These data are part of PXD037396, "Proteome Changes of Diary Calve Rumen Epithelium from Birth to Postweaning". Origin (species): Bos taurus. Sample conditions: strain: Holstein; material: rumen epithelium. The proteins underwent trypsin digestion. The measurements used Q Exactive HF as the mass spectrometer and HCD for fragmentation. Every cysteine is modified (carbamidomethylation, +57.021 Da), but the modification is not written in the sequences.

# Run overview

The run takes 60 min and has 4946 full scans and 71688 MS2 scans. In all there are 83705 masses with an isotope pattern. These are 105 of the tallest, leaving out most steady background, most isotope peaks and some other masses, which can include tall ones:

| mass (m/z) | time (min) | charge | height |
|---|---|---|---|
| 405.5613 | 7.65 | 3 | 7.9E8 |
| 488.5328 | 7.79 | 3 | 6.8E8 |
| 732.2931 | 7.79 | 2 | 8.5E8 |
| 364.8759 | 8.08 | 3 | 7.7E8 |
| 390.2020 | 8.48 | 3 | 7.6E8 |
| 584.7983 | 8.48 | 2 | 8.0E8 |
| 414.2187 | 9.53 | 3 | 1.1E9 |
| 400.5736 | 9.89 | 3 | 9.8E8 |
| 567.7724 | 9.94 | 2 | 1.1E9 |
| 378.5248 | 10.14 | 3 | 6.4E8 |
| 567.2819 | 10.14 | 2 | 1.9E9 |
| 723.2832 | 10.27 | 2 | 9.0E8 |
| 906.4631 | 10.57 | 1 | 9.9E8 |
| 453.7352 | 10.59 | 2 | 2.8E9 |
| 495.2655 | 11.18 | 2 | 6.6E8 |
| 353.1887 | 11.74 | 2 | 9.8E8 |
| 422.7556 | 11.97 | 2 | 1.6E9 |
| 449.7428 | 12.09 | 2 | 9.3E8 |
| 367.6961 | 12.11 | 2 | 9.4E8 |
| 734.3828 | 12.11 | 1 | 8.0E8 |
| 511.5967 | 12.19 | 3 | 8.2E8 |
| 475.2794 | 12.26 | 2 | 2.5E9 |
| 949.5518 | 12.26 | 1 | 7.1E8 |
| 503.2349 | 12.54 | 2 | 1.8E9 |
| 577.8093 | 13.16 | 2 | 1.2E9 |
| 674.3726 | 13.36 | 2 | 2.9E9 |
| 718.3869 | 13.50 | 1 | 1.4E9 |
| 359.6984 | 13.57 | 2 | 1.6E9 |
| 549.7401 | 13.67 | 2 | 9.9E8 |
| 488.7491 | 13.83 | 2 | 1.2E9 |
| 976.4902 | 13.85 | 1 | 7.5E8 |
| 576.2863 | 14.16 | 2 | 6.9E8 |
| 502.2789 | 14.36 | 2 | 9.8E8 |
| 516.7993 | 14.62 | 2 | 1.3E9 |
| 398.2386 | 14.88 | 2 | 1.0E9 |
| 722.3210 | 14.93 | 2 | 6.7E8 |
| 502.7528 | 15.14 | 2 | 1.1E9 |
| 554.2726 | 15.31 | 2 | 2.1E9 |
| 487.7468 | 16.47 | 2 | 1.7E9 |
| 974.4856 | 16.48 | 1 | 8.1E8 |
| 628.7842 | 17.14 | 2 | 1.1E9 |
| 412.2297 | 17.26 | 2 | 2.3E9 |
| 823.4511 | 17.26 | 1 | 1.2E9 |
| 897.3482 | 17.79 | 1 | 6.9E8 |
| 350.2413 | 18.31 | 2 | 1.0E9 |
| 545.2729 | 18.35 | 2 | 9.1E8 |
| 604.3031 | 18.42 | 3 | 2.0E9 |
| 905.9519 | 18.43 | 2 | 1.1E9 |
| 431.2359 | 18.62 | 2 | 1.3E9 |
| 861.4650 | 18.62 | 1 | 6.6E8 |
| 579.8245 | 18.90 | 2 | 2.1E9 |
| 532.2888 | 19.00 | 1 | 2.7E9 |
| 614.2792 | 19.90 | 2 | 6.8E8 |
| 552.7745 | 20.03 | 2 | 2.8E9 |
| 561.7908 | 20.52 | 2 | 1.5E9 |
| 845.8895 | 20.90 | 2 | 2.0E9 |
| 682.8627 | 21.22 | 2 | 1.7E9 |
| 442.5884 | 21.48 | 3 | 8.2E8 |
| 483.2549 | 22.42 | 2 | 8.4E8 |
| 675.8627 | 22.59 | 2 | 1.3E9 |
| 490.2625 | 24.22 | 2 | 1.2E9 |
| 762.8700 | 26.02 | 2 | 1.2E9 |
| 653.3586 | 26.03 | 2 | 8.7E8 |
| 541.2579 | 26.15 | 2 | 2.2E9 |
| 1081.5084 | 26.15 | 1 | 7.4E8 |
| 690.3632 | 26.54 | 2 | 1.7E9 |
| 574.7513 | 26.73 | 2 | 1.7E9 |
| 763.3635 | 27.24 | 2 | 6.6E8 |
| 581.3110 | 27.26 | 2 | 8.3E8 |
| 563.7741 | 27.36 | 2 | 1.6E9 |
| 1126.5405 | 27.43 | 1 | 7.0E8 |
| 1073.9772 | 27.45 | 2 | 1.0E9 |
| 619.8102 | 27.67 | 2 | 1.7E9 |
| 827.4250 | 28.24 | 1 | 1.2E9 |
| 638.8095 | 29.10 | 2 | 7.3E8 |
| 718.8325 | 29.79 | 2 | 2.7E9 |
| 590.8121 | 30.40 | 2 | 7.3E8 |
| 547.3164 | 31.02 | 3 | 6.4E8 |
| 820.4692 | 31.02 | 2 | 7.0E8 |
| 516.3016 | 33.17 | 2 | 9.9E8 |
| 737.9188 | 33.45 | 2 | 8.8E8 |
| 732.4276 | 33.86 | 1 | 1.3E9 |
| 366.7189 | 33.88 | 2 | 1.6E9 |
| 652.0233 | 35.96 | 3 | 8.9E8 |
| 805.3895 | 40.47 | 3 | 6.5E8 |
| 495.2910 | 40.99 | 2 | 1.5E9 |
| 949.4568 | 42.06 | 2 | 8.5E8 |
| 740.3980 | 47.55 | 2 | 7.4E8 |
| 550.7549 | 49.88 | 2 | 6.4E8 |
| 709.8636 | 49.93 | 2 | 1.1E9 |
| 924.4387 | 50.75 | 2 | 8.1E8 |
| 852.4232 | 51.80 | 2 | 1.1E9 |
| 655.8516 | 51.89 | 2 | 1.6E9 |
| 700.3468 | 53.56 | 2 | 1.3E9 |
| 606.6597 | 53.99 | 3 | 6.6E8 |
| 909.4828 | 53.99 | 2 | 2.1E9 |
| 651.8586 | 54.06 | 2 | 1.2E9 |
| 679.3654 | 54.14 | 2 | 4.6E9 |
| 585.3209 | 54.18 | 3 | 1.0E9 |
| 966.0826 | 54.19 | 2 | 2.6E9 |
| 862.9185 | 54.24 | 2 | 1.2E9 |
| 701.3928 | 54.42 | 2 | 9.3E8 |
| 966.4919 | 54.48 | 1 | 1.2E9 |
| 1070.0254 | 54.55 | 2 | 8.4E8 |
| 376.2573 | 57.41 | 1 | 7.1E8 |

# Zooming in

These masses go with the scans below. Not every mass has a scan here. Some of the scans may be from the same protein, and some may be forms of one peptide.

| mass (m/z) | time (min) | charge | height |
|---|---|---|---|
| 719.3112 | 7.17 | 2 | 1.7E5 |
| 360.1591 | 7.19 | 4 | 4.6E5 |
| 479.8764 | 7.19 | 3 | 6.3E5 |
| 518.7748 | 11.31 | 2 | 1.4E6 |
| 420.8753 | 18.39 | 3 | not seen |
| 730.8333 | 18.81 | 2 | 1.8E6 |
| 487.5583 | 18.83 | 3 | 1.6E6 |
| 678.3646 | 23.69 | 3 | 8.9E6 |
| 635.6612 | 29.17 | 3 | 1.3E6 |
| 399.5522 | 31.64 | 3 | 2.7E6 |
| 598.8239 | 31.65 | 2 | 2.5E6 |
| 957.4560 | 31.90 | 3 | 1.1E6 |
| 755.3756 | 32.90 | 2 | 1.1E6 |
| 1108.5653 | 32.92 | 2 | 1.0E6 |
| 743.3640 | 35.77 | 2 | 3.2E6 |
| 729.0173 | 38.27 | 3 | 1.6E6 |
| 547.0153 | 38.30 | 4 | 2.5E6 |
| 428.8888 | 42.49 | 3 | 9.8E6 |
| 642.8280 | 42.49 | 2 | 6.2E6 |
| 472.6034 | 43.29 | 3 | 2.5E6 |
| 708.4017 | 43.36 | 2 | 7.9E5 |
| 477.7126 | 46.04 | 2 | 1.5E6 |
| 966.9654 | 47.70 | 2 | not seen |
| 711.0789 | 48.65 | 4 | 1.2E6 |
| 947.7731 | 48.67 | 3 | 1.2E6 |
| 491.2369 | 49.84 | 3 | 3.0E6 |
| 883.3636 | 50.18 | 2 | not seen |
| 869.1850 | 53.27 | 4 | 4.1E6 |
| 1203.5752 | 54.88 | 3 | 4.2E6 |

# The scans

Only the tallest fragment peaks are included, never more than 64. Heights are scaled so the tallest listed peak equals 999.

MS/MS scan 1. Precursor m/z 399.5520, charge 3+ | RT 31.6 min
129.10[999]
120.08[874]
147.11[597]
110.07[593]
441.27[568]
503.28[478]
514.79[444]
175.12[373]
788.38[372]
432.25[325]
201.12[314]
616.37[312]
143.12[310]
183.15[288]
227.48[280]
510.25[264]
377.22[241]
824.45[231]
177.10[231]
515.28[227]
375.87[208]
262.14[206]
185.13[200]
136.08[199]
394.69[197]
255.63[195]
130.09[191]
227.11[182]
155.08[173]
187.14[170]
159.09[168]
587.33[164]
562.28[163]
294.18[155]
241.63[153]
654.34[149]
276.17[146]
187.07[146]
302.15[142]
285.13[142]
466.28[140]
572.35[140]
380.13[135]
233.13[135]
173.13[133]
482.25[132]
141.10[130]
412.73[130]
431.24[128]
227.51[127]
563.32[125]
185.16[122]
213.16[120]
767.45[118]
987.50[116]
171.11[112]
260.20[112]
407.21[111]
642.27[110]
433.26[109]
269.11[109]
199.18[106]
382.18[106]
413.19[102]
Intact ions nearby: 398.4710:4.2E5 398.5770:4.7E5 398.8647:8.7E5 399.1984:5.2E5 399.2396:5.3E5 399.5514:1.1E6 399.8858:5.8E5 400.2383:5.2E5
Interpretation: APGFAHLAGLDK
Confidence: high
Source protein: NADH dehydrogenase [ubiquinone] iron-sulfur protein 2, mitochondrial (NDUFS2, P17694)
Assignments: [(110.07, "imm. H"), (120.08, "imm. F"), (129.10, "y1-H2O"), (130.09, "y1-NH3"), (141.10, "a2"), (147.11, "y1"), (262.14, "y2"), (302.15, "internal PGF"), (375.87, "y11^3"), (377.22, "y7^2"), (412.73, "y8^2"), (413.19, "internal GFAH"), (432.25, "y4"), (503.28, "y5"), (510.25, "internal PGFAH"), (514.79, "y10^2"), (563.32, "y11^2"), (616.37, "y6"), (824.45, "y8")]

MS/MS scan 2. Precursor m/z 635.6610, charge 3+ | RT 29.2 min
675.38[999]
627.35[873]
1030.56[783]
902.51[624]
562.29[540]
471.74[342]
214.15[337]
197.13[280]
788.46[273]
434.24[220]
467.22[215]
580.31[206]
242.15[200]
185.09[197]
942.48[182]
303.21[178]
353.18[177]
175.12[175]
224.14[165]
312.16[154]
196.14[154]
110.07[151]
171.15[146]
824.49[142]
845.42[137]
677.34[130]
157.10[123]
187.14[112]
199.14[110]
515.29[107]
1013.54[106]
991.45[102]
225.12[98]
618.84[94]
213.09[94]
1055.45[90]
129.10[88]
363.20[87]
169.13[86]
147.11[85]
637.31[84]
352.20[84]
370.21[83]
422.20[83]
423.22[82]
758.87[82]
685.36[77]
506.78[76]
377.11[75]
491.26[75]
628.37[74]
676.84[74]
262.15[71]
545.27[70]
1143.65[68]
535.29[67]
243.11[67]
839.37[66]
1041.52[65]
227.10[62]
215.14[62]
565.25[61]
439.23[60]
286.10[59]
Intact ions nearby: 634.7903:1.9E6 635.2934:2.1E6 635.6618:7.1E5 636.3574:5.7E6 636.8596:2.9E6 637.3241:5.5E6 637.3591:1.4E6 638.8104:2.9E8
Interpretation: DPVLQPDGDGSPVLPDKR
Confidence: fairly high
Source protein: ADP-ribosylation factor-like protein 6-interacting protein 6 (ARL6IP6, Q3MHM8)
Assignments: [(175.12, "y1"), (185.09, "a2"), (213.09, "b2"), (303.21, "y2"), (312.16, "b3"), (515.29, "y4"), (535.29, "b5-H2O"), (562.29, "y11-NH3^2"), (628.37, "y5"), (676.84, "y13^2"), (824.49, "y7")]
Further peaks fit a co-eluting peptide: QLQNIIQATSR (2+, m/z 636.36): b2 242.15, y2 262.15, y3 363.20, y4 434.24, y6 675.38, y7 788.46, y8 902.51, y9 1030.56, y10 1143.65

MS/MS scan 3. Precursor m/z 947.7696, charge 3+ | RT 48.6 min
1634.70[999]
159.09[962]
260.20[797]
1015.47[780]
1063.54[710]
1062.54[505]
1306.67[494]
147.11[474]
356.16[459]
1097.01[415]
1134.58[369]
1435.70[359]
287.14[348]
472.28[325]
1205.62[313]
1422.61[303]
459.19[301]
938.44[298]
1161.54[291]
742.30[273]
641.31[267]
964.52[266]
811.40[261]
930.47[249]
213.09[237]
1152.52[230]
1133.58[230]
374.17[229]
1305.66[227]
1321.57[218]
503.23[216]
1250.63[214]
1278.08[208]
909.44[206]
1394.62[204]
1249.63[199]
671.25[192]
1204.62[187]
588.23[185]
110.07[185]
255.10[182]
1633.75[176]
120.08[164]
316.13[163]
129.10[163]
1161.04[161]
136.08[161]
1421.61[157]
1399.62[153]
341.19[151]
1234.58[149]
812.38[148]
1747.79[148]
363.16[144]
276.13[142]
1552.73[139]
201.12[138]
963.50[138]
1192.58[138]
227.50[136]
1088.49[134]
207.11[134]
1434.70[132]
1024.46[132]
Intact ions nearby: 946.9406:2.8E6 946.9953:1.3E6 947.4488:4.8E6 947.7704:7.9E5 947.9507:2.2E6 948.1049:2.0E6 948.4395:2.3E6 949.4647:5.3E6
Interpretation: (+42.01)-MLSFQYPDVYRDETAVQDYHGHK
Confidence: fairly high
Source protein: Prolyl endopeptidase (PREP, Q9XTA2)
Assignments: [(110.07, "imm. H"), (120.08, "imm. F"), (129.10, "y1-H2O"), (136.08, "imm. Y"), (147.11, "y1"), (287.14, "b2"), (341.19, "y3"), (356.16, "b3-H2O"), (374.17, "b3"), (503.23, "b4-H2O"), (641.31, "y5"), (909.44, "y15^2"), (1015.47, "y17^2"), (1024.46, "b8"), (1088.49, "y18-NH3^2"), (1097.01, "y18^2"), (1152.52, "y19-NH3^2"), (1161.04, "y19^2"), (1161.54, "y19^2 iso1"), (1234.58, "y20^2"), (1278.08, "y21^2"), (1399.62, "y12")]

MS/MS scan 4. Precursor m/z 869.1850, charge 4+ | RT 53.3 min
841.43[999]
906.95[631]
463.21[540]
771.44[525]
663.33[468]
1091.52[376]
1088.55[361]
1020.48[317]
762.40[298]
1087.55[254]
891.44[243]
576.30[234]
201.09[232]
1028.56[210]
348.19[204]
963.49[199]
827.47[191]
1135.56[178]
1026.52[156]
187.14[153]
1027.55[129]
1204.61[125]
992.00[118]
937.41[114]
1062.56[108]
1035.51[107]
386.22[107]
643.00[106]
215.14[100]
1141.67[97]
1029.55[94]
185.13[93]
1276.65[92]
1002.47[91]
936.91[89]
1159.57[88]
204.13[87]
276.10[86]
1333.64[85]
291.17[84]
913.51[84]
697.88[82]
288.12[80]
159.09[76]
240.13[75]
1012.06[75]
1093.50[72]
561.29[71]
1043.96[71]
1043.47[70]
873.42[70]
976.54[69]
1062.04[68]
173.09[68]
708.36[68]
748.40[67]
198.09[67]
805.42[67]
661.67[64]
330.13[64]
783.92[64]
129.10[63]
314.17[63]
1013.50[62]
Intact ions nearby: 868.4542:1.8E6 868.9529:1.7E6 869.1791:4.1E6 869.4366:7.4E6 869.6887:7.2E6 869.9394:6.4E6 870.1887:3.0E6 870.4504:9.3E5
Interpretation: TIGTKPVAHVDQFTADMLGSAELAEEVSLN(+0.98)GSGK
Confidence: high
Source protein: T-complex protein 1 subunit delta (CCT4, Q2T9X2)
Assignments: [(129.10, "y1-H2O"), (173.09, "internal TA"), (185.13, "internal LA"), (187.14, "a2"), (201.09, "internal AE"), (204.13, "y2"), (215.14, "b2"), (288.12, "internal TAD"), (291.17, "y3"), (314.17, "internal AEL"), (330.13, "internal AEE"), (348.19, "y4"), (463.21, "y5"), (561.29, "b16^3"), (576.30, "y6"), (661.67, "b19^3"), (663.33, "y7"), (697.88, "b13^2"), (748.40, "b14^2"), (762.40, "y8"), (783.92, "b15^2"), (841.43, "b16^2"), (891.44, "y9"), (906.95, "b17^2"), (963.49, "b18^2"), (992.00, "b19^2"), (1002.47, "y10-H2O"), (1020.48, "y10"), (1026.52, "b20-H2O^2"), (1035.51, "b20^2"), (1062.04, "b21-H2O^2"), (1091.52, "y11"), (1135.56, "b22^2"), (1204.61, "y12"), (1333.64, "y13")]

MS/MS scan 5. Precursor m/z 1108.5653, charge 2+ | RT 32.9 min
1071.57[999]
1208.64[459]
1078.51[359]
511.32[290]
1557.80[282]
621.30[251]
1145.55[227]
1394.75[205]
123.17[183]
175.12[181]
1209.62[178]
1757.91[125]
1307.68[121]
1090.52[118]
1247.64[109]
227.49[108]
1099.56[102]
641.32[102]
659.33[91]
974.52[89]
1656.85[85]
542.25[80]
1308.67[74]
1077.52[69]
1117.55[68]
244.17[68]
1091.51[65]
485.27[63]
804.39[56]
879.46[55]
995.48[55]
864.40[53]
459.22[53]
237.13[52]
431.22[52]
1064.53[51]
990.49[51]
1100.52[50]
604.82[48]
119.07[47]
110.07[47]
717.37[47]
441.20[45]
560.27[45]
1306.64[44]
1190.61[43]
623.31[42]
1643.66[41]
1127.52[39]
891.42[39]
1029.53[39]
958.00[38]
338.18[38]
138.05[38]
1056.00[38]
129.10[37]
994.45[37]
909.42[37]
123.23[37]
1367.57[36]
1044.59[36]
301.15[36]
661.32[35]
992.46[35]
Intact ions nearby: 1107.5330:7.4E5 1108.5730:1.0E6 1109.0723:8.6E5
Interpretation: ASGSGVTVYSVHPGTVNSELVR
Confidence: fairly high
Source protein: NADP-retinol dehydrogenase (RDH11, E1BM93)
Assignments: [(110.07, "imm. H"), (175.12, "y1"), (237.13, "internal VH"), (301.15, "internal VNS"), (431.22, "a6"), (441.20, "b6-H2O"), (459.22, "b6"), (542.25, "b7-H2O"), (560.27, "b7"), (604.82, "y11^2"), (641.32, "b8-H2O"), (659.33, "b8"), (804.39, "b9-H2O"), (879.46, "y16^2"), (891.42, "b10-H2O"), (909.42, "b10"), (974.52, "y9"), (990.49, "b11-H2O"), (1029.53, "y20^2"), (1064.53, "y21-NH3^2"), (1071.57, "y10"), (1099.56, "p-H2O^2"), (1117.55, "a12"), (1145.55, "b12"), (1190.61, "y11-H2O"), (1208.64, "y11"), (1394.75, "y13"), (1557.80, "y14"), (1656.85, "y15"), (1757.91, "y16")]

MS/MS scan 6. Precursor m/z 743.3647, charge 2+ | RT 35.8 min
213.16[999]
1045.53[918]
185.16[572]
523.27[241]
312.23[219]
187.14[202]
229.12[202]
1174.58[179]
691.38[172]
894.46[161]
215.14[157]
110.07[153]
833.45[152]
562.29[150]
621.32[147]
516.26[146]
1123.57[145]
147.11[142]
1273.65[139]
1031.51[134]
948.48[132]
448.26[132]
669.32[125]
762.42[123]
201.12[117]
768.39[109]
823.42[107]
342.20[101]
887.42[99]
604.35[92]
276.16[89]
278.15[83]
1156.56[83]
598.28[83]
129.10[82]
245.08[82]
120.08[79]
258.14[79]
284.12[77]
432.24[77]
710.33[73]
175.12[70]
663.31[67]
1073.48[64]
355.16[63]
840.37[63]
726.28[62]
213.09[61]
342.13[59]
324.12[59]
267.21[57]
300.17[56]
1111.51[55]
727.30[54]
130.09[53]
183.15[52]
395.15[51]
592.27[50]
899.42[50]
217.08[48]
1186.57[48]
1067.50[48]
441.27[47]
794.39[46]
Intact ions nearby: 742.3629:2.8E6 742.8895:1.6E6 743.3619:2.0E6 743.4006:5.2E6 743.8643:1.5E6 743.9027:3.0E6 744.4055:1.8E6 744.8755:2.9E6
Interpretation: DEPLHALYDGVEK
Confidence: high
Source protein: Asparagine synthetase [glutamine-hydrolyzing] (ASNS, Q1LZA3)
Assignments: [(110.07, "imm. H"), (129.10, "y1-H2O"), (130.09, "y1-NH3"), (147.11, "y1"), (217.08, "a2"), (245.08, "b2"), (258.14, "y2-H2O"), (276.16, "y2"), (324.12, "b3-H2O"), (342.13, "b3"), (432.24, "y4"), (516.26, "y9^2"), (592.27, "b5"), (621.32, "y11^2"), (663.31, "b6"), (710.33, "y6"), (823.42, "y7"), (894.46, "y8"), (1031.51, "y9"), (1111.51, "b10")]

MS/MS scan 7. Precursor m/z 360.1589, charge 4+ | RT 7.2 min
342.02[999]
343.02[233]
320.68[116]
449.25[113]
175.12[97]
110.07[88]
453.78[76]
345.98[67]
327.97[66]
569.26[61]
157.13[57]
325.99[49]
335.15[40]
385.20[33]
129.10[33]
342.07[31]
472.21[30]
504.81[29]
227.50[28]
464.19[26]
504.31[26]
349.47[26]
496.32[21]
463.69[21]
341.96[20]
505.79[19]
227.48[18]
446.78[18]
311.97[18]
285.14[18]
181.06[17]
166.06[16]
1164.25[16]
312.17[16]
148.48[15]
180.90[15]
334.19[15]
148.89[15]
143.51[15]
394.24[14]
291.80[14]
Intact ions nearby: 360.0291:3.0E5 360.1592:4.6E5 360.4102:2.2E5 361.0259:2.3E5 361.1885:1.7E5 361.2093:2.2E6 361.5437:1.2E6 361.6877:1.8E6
Interpretation: QDLHQSCPHCR
Confidence: fairly high
Source protein: Protein-lysine N-trimethyltransferase SMYD5 (SMYD5, A1L522)
Assignments: [(110.07, "imm. H"), (175.12, "y1"), (285.14, "y4^2"), (335.15, "y2"), (463.69, "y7-H2O^2"), (464.19, "y7-NH3^2"), (472.21, "y3"), (569.26, "y4")]

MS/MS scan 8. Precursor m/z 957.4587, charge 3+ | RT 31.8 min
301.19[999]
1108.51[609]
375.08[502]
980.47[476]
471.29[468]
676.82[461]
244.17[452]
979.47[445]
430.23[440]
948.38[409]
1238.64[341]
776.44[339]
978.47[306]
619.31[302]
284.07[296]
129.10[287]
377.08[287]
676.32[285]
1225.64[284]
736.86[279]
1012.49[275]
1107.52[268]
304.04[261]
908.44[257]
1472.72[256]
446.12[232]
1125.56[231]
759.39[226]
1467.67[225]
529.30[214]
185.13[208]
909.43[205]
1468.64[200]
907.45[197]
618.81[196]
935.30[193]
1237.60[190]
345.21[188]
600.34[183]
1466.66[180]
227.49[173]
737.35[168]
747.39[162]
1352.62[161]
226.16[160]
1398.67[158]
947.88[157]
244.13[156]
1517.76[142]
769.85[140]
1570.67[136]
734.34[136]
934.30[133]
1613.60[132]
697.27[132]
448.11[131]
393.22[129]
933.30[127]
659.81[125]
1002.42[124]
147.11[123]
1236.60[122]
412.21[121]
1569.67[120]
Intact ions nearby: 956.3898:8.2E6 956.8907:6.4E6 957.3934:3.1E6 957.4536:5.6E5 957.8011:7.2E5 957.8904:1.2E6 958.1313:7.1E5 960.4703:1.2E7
Interpretation: LAAAEQYHQILCPGPSQDDPAHPLNK
Confidence: fairly high
Source protein: Protein-lysine N-trimethyltransferase SMYD5 (SMYD5, A1L522)
Assignments: [(129.10, "y1-H2O"), (147.11, "y1"), (185.13, "b2"), (244.13, "y2-NH3"), (471.29, "y4"), (659.81, "y12^2"), (736.86, "y14^2"), (776.44, "y7"), (1012.49, "b9"), (1125.56, "b10"), (1238.64, "b11"), (1398.67, "b12"), (1472.72, "y14")]

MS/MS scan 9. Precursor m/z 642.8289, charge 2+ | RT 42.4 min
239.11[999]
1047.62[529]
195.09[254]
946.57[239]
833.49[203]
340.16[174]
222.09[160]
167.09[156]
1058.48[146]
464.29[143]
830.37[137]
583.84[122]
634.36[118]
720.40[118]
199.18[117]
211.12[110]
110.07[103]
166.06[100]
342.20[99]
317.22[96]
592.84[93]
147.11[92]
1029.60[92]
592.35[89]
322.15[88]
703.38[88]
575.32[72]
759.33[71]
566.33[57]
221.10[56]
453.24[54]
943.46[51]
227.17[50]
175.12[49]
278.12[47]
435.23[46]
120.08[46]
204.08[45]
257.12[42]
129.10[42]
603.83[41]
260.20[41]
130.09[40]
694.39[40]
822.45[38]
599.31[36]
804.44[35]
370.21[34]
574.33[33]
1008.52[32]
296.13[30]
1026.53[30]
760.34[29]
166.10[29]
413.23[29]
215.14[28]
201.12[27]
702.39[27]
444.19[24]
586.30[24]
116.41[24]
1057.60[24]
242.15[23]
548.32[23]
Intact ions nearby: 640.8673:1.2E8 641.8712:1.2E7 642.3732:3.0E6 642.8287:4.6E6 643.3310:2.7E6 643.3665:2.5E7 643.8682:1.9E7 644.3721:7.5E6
Interpretation: LLDIACWTHR
Confidence: fairly high
Source protein: Cathepsin D (CTSD, P80209)
Assignments: [(110.07, "imm. H"), (175.12, "y1"), (199.18, "a2"), (227.17, "b2"), (342.20, "b3"), (413.23, "y3"), (586.30, "y9^2"), (599.31, "y4"), (759.33, "y5"), (830.37, "y6"), (943.46, "y7"), (1058.48, "y8")]
Further peaks fit a co-eluting peptide: THTLLQQFGLK (2+, m/z 643.37): y1 147.11, b2 239.11, y3 317.22, b3 340.16, b4 453.24, y4 464.29, b5 566.33, y5 592.35, b6 694.39, y6 720.40, b7 822.45, y7 833.49, y8 946.57, b9 1026.53, y9 1047.62

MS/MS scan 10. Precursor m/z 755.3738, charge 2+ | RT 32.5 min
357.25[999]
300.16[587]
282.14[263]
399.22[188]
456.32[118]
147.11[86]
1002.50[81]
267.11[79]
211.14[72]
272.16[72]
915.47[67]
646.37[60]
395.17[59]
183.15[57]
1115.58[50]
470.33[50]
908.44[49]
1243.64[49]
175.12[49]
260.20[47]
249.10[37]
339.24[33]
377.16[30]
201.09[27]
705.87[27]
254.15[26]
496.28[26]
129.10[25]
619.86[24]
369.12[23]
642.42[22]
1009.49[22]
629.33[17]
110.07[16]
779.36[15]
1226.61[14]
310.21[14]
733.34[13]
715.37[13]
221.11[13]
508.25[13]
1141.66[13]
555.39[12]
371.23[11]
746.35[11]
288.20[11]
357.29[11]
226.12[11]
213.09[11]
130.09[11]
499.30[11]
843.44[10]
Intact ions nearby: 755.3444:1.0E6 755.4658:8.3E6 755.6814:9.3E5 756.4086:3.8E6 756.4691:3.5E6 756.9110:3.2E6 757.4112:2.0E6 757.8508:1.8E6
Interpretation: EHQISPGDFPNLR
Confidence: high
Source protein: EH domain-containing protein 1 (EHD1, Q5E9R3)
Assignments: [(110.07, "imm. H"), (175.12, "y1"), (249.10, "b2-H2O"), (267.11, "b2"), (288.20, "y2"), (377.16, "b3-H2O"), (395.17, "b3"), (499.30, "y4"), (508.25, "b4"), (629.33, "y5-NH3"), (646.37, "y5"), (915.47, "y8"), (1002.50, "y9"), (1115.58, "y10"), (1226.61, "y11-NH3"), (1243.64, "y11")]

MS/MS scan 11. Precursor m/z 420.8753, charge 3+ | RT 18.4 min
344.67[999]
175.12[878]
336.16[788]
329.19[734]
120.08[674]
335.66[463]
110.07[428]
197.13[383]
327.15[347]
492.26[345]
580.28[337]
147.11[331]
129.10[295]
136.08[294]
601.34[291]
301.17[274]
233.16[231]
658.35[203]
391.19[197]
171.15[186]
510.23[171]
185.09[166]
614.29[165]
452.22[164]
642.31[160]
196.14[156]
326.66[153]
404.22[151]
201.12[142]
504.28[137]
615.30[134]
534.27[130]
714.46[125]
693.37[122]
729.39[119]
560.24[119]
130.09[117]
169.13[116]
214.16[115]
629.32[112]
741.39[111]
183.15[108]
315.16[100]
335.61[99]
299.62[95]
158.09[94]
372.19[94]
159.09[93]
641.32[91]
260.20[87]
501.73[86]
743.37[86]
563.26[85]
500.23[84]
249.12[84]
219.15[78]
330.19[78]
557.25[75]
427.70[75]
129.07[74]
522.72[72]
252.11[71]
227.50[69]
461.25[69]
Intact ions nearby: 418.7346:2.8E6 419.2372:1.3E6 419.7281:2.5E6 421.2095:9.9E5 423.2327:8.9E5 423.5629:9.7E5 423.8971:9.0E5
Interpretation: QIFENHYPGR
Confidence: high
Source protein: Asparagine synthetase [glutamine-hydrolyzing] (ASNS, Q1LZA3)
Assignments: [(110.07, "imm. H"), (120.08, "imm. F"), (136.08, "imm. Y"), (158.09, "y1-NH3"), (175.12, "y1"), (214.16, "a2"), (315.16, "y5^2"), (329.19, "y3"), (372.19, "b3-NH3"), (427.70, "y7-H2O^2"), (492.26, "y4"), (501.73, "y8-NH3^2"), (510.23, "y8^2"), (614.29, "b5-H2O"), (629.32, "y5"), (743.37, "y6")]

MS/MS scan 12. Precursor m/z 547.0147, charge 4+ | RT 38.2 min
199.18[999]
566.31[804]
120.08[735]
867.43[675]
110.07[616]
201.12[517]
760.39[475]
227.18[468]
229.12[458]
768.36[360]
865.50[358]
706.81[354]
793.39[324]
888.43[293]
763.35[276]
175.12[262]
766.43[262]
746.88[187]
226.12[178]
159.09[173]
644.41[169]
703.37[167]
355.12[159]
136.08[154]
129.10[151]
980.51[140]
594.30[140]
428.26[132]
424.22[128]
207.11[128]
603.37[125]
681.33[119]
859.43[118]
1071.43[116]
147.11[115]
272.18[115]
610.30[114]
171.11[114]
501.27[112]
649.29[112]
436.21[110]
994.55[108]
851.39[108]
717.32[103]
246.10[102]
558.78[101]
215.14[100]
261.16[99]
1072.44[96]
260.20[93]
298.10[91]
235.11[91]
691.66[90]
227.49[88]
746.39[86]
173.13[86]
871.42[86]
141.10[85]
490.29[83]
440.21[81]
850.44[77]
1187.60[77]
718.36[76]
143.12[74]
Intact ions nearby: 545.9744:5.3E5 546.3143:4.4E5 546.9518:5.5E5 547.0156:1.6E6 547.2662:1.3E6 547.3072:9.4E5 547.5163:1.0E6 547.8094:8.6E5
Interpretation: LGCHPQTGFADIQGHPFFR
Confidence: high
Source protein: Protein kinase C (PRKCI, F1MQ96)
Assignments: [(110.07, "imm. H"), (120.08, "imm. F"), (143.12, "a2"), (171.11, "b2"), (175.12, "y1"), (355.12, "internal GCH"), (436.21, "y7-NH3^2"), (501.27, "y8^2"), (558.78, "y9^2"), (566.31, "y4"), (594.30, "y10^2"), (703.37, "y5"), (760.39, "y6"), (851.39, "b8"), (859.43, "y15^2"), (871.42, "y7-NH3"), (1187.60, "y10")]

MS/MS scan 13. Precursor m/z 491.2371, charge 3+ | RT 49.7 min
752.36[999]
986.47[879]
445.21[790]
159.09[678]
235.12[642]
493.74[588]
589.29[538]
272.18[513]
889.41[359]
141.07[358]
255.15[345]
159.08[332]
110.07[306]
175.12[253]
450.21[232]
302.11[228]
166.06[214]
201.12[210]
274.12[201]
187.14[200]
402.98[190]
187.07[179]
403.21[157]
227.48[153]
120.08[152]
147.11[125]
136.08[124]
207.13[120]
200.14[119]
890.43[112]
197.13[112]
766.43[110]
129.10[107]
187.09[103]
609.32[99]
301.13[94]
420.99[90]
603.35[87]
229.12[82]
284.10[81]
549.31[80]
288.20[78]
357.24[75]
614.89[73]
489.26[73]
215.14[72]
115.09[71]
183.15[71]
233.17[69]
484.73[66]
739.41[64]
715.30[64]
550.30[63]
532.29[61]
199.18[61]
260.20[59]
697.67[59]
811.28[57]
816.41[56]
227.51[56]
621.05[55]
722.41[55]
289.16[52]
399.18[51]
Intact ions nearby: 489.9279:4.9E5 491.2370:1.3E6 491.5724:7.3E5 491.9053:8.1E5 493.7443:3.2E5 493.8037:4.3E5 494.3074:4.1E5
Interpretation: ADWLPHYWMPR
Confidence: high
Source protein: Asparagine synthetase [glutamine-hydrolyzing] (ASNS, Q1LZA3)
Assignments: [(110.07, "imm. H"), (136.08, "imm. Y"), (159.08, "a2"), (159.09, "imm. W"), (175.12, "y1"), (187.07, "b2"), (207.13, "internal PH-CO"), (235.12, "internal PH"), (255.15, "y2-NH3"), (272.18, "y2"), (274.12, "internal DW-CO"), (301.13, "internal HY"), (302.11, "internal DW"), (403.21, "y3"), (445.21, "y6^2"), (493.74, "y7^2"), (589.29, "y4"), (715.30, "internal PHYWM"), (752.36, "y5"), (889.41, "y6"), (986.47, "y7")]

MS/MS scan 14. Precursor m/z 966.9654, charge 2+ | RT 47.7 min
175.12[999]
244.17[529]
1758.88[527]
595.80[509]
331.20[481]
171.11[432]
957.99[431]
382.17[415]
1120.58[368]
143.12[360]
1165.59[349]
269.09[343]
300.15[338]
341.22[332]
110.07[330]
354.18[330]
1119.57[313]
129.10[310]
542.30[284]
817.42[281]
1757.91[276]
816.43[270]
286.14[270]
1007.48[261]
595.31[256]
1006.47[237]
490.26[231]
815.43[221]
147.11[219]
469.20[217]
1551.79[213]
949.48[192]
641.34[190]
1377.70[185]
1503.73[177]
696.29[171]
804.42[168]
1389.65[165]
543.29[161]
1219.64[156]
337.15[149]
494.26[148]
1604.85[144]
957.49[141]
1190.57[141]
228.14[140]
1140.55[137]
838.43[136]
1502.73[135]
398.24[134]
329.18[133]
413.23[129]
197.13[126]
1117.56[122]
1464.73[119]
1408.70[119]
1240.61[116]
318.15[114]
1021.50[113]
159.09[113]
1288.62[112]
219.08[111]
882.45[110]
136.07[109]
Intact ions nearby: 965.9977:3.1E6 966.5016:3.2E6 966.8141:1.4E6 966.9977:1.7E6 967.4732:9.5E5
Interpretation: GIDASDYQTVQ(+0.98)IFYPSK
Confidence: very low
Not ruled out: GIDASDYQ(+0.98)TVQIFYPSK, very low; GIDASDYQTVQIFYPSK picked at isotope +1, very low
Source protein: Prolyl endopeptidase (PREP, Q9XTA2), if the peptide is right
Assignments for the first candidate: [(129.10, "y1-H2O"), (136.07, "imm. Y"), (143.12, "a2"), (147.11, "y1"), (171.11, "b2"), (286.14, "b3"), (331.20, "y3"), (494.26, "y4"), (542.30, "y9^2"), (641.34, "y5")]

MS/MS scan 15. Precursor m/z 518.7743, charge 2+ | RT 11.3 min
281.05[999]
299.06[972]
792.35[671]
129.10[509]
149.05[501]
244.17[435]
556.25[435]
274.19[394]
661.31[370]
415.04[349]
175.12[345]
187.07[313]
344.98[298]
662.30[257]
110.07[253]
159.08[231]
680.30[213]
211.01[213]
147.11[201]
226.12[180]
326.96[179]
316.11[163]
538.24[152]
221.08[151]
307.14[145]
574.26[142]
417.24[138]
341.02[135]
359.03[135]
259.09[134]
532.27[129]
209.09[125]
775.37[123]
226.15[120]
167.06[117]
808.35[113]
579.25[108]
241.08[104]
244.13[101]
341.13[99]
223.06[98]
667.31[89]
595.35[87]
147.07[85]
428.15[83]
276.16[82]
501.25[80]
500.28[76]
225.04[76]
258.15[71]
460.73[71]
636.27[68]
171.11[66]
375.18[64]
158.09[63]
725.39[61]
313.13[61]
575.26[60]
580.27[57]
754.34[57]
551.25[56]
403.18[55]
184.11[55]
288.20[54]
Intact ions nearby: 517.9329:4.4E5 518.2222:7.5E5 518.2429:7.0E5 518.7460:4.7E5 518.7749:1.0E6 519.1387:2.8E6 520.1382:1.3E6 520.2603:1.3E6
Interpretation: (-17.03)-QTTQHTLPK
Confidence: fairly high
Source protein: NADP-retinol dehydrogenase (RDH11, E1BM93)
Assignments: [(110.07, "imm. H"), (129.10, "y1-H2O"), (147.11, "y1"), (226.15, "y2-H2O"), (244.17, "y2"), (551.25, "a5"), (579.25, "b5"), (595.35, "y5"), (680.30, "b6"), (775.37, "b7-H2O")]

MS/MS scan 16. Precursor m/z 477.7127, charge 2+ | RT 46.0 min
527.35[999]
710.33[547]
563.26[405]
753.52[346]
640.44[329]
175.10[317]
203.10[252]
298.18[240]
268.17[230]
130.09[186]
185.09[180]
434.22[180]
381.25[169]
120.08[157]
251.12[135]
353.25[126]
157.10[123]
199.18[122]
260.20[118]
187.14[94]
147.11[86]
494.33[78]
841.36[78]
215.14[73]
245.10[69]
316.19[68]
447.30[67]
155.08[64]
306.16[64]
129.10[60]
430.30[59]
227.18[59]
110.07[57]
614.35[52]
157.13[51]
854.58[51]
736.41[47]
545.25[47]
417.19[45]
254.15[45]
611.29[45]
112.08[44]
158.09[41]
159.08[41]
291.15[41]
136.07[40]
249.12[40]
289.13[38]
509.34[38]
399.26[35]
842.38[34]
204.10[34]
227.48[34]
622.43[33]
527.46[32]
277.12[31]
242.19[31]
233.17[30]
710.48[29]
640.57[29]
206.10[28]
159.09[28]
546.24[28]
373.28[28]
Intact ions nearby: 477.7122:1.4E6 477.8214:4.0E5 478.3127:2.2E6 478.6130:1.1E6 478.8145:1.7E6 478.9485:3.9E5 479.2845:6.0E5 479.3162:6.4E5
Interpretation: (+42.01)-AMFEQMR
Confidence: high
Source protein: Eukaryotic translation initiation factor 3 subunit K (EIF3K, Q3T0V3)
Assignments: [(120.08, "imm. F"), (158.09, "y1-NH3"), (245.10, "b2"), (289.13, "y2-NH3"), (306.16, "y2"), (417.19, "y3-NH3"), (434.22, "y3"), (545.25, "y4-H2O"), (563.26, "y4"), (710.33, "y5"), (841.36, "y6")]

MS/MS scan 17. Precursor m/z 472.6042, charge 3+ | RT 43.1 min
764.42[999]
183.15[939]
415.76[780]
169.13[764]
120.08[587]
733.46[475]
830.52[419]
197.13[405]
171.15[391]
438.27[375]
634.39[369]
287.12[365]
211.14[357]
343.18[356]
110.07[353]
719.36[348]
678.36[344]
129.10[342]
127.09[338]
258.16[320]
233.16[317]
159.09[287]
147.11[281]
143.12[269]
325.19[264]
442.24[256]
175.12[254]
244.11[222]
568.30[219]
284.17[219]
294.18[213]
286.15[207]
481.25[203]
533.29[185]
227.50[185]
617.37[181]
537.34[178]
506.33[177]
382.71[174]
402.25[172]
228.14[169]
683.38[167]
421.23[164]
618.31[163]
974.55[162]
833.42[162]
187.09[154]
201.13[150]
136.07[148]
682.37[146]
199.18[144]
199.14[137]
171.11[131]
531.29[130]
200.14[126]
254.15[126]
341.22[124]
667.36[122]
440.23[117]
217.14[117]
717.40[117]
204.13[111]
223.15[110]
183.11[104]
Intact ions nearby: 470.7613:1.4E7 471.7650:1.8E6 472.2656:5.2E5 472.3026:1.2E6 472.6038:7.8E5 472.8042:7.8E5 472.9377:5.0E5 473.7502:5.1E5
Interpretation: VWGVPIPVFHHK
Confidence: high
Source protein: Isoleucine--tRNA ligase, mitochondrial (IARS2, G3MWG4)
Assignments: [(110.07, "imm. H"), (120.08, "imm. F"), (129.10, "y1-H2O"), (147.11, "y1"), (159.09, "imm. W"), (254.15, "internal GVP"), (258.16, "a2"), (284.17, "y2"), (286.15, "b2"), (343.18, "b3"), (382.71, "y6^2"), (421.23, "y3"), (440.23, "internal WGVP"), (442.24, "b4"), (481.25, "internal PVFH"), (568.30, "y4"), (618.31, "internal PVFHH"), (667.36, "y5"), (764.42, "y6"), (974.55, "y8")]

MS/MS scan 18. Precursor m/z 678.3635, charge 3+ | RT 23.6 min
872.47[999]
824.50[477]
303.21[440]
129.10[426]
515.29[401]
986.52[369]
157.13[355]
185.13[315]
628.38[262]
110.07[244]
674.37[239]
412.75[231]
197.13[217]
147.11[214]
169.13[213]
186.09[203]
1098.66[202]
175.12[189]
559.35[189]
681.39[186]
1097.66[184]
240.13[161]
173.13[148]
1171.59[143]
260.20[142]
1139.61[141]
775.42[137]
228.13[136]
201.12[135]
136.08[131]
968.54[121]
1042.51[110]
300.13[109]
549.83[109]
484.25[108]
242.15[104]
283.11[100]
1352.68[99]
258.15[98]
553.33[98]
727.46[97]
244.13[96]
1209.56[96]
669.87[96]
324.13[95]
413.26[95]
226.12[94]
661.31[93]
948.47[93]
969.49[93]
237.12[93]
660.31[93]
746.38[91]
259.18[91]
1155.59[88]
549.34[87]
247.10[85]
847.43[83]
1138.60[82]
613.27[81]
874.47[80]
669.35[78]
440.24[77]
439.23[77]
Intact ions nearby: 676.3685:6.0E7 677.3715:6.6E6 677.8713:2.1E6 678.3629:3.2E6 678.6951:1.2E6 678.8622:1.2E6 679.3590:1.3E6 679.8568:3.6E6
Relative to scan 2, this peptide measures about 128.11 Da heavier. The peaks in common include that scan's y1, y2, y4, y5 and y7.
Interpretation: KDPVLQPDGDGSPVLPDKR
Confidence: high
Source protein: ADP-ribosylation factor-like protein 6-interacting protein 6 (ARL6IP6, Q3MHM8)
Assignments: [(175.12, "y1"), (226.12, "b2-H2O"), (244.13, "b2"), (258.15, "y4^2"), (303.21, "y2"), (412.75, "y7^2"), (515.29, "y4"), (553.33, "b5"), (628.38, "y5"), (681.39, "b6"), (727.46, "y6"), (824.50, "y7"), (968.54, "y9"), (1209.56, "b12"), (1352.68, "y13")]

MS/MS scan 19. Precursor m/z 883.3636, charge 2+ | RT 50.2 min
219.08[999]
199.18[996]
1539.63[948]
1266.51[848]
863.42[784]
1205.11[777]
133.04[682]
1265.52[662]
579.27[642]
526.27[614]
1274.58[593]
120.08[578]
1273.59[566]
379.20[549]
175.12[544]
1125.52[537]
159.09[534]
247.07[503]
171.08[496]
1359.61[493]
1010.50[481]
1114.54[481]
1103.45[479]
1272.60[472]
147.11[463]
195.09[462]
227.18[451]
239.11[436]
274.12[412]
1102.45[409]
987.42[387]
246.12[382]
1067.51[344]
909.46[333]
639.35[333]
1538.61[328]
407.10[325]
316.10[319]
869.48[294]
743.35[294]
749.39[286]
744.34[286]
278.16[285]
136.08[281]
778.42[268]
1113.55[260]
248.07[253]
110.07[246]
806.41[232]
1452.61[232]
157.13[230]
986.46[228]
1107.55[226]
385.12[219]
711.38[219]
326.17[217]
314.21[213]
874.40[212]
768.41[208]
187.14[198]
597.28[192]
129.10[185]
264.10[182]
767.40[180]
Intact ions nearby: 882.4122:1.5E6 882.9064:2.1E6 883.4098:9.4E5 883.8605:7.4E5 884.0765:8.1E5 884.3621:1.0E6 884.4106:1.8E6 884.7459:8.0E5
Interpretation: DMCSFDNEQLFTMK
Confidence: high
Source protein: Protein kinase C (PRKCI, F1MQ96)
Assignments: [(120.08, "imm. F"), (129.10, "y1-H2O"), (133.04, "imm. C(cam)"), (147.11, "y1"), (219.08, "a2"), (247.07, "b2"), (278.16, "y2"), (379.20, "y3"), (407.10, "b3"), (526.27, "y4"), (639.35, "y5"), (749.39, "y6-H2O"), (767.40, "y6"), (1010.50, "y8"), (1125.52, "y9"), (1272.60, "y10"), (1273.59, "y10 iso1"), (1359.61, "y11")]

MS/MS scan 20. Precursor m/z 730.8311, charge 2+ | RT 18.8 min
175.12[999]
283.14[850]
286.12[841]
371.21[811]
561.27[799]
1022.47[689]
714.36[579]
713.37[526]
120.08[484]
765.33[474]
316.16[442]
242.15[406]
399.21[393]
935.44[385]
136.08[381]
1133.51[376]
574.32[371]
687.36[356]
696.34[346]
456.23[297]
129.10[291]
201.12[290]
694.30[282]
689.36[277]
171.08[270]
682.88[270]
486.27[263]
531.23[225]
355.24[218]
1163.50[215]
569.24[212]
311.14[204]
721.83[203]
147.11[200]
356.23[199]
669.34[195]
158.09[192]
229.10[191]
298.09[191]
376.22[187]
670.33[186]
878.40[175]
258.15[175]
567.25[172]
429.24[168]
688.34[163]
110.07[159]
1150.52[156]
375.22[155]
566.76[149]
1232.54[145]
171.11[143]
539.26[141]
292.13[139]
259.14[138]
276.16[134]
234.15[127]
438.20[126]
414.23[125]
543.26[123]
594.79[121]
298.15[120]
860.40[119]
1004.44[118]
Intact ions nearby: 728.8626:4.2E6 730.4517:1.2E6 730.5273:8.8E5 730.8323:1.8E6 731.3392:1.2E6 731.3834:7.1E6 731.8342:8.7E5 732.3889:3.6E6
Interpretation: FYQSGLAYCHSK
Confidence: high
Source protein: NADP-retinol dehydrogenase (RDH11, E1BM93)
Assignments: [(110.07, "imm. H"), (120.08, "imm. F"), (129.10, "y1-H2O"), (136.08, "imm. Y"), (147.11, "y1"), (234.15, "y2"), (242.15, "internal GLA"), (258.15, "internal SGL"), (283.14, "a2"), (311.14, "b2"), (371.21, "y3"), (531.23, "y4"), (566.76, "y10-H2O^2"), (567.25, "y10-NH3^2"), (694.30, "y5"), (696.34, "b6"), (721.83, "p-H2O^2"), (765.33, "y6"), (860.40, "y7-H2O"), (878.40, "y7"), (935.44, "y8"), (1022.47, "y9"), (1133.51, "y10-NH3"), (1150.52, "y10")]

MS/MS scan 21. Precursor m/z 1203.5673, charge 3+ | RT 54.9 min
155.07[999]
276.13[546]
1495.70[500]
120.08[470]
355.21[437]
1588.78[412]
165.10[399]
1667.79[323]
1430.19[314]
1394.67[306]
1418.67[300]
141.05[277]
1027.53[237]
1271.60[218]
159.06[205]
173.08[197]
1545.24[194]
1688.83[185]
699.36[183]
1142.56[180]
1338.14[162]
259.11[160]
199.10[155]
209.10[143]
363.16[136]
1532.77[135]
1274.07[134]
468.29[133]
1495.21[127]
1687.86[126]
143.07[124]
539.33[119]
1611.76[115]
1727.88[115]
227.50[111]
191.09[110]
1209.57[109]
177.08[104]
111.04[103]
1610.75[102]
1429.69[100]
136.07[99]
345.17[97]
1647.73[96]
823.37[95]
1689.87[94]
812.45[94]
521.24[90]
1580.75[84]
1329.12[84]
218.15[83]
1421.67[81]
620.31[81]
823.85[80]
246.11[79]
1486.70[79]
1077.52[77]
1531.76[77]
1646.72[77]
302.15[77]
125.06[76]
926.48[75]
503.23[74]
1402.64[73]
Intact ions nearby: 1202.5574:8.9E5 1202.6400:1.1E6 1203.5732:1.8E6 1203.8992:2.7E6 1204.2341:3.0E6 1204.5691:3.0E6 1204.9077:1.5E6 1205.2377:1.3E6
Interpretation: FQSSAVMALQEACEAYLVGLFEDTNLCAIHAK with a sodium ion in place of a proton (+21.982 Da); the site is not settled
Confidence: fairly high
Source protein: Histone H3.1 (P68432)
Assignments: [(120.08, "imm. F"), (136.07, "imm. Y"), (209.10, "internal HA"), (218.15, "y2"), (246.11, "internal SSA"), (259.11, "b2-NH3"), (276.13, "b2"), (355.21, "y3"), (363.16, "b3"), (468.29, "y4"), (503.23, "b5-H2O"), (521.24, "b5"), (539.33, "y5"), (620.31, "b6"), (699.36, "y6"), (812.45, "y7"), (926.48, "y8"), (1027.53, "y9"), (1142.56, "y10"), (1271.60, "y11"), (1329.12, "y23-NH3^2"), (1418.67, "y12"), (1429.69, "y25^2"), (1430.19, "y25^2 iso1"), (1486.70, "y26-NH3^2"), (1495.21, "y26^2"), (1531.76, "y13"), (1532.77, "y13 iso1"), (1588.78, "y14"), (1687.86, "y15")]

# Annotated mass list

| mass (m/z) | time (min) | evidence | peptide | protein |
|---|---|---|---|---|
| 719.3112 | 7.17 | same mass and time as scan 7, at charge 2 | QDLHQSCPHCR | SMYD5 |
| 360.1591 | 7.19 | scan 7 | QDLHQSCPHCR | SMYD5 |
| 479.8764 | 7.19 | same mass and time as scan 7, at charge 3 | QDLHQSCPHCR | SMYD5 |
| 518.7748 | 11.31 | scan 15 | (-17.03)-QTTQHTLPK | RDH11 |
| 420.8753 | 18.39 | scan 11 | QIFENHYPGR | ASNS |
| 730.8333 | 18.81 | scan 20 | FYQSGLAYCHSK | RDH11 |
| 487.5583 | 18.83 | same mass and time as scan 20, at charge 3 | FYQSGLAYCHSK | RDH11 |
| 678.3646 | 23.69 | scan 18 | KDPVLQPDGDGSPVLPDKR | ARL6IP6 |
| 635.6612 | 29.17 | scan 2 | DPVLQPDGDGSPVLPDKR | ARL6IP6 |
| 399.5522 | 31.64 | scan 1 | APGFAHLAGLDK | NDUFS2 |
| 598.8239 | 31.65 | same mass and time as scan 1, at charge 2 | APGFAHLAGLDK | NDUFS2 |
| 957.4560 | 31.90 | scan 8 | LAAAEQYHQILCPGPSQDDPAHPLNK | SMYD5 |
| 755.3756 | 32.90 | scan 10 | EHQISPGDFPNLR | EHD1 |
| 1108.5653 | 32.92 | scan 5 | ASGSGVTVYSVHPGTVNSELVR | RDH11 |
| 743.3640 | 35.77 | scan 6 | DEPLHALYDGVEK | ASNS |
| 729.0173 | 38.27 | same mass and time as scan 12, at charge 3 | LGCHPQTGFADIQGHPFFR | PRKCI |
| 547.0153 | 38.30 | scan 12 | LGCHPQTGFADIQGHPFFR | PRKCI |
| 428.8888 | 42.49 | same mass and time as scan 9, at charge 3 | LLDIACWTHR | CTSD |
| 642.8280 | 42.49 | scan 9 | LLDIACWTHR | CTSD |
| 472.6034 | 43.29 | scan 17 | VWGVPIPVFHHK | IARS2 |
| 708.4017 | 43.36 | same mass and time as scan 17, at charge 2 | VWGVPIPVFHHK | IARS2 |
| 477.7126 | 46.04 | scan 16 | (+42.01)-AMFEQMR | EIF3K |
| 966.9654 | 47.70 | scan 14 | GIDASDYQTVQ(+0.98)IFYPSK (only a guess) | PREP, if the peptide is right |
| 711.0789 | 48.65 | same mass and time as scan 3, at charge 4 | (+42.01)-MLSFQYPDVYRDETAVQDYHGHK | PREP |
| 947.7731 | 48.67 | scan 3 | (+42.01)-MLSFQYPDVYRDETAVQDYHGHK | PREP |
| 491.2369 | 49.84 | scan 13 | ADWLPHYWMPR | ASNS |
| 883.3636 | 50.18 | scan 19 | DMCSFDNEQLFTMK | PRKCI |
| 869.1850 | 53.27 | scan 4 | TIGTKPVAHVDQFTADMLGSAELAEEVSLN(+0.98)GSGK | CCT4 |
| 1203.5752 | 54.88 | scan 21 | FQSSAVMALQEACEAYLVGLFEDTNLCAIHAK, carrying a sodium ion in place of a proton (+21.982 Da) at an undetermined site | Histone H3.1 (P68432) |

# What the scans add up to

- Scans 2 and 18: 2 peptides of ADP-ribosylation factor-like protein 6-interacting protein 6 (ARL6IP6, Q3MHM8). These scans cover residues 69-87 of its 226 residues.
- Scans 5, 15 and 20: 3 peptides of NADP-retinol dehydrogenase (RDH11, E1BM93). These scans cover residues 193-204, 220-241 and 332-340 of its 340 residues.
- Scans 6, 11 and 13: 3 peptides of Asparagine synthetase [glutamine-hydrolyzing] (ASNS, Q1LZA3). These scans cover residues 209-221 and 520-540 of its 561 residues.
- Scans 7 and 8: 2 peptides of Protein-lysine N-trimethyltransferase SMYD5 (SMYD5, A1L522). These scans cover residues 105-115 and 125-150 of its 418 residues.
- Scans 12 and 19: 2 peptides of Protein kinase C (PRKCI, F1MQ96). These scans cover residues 56-69 and 505-523 of its 596 residues.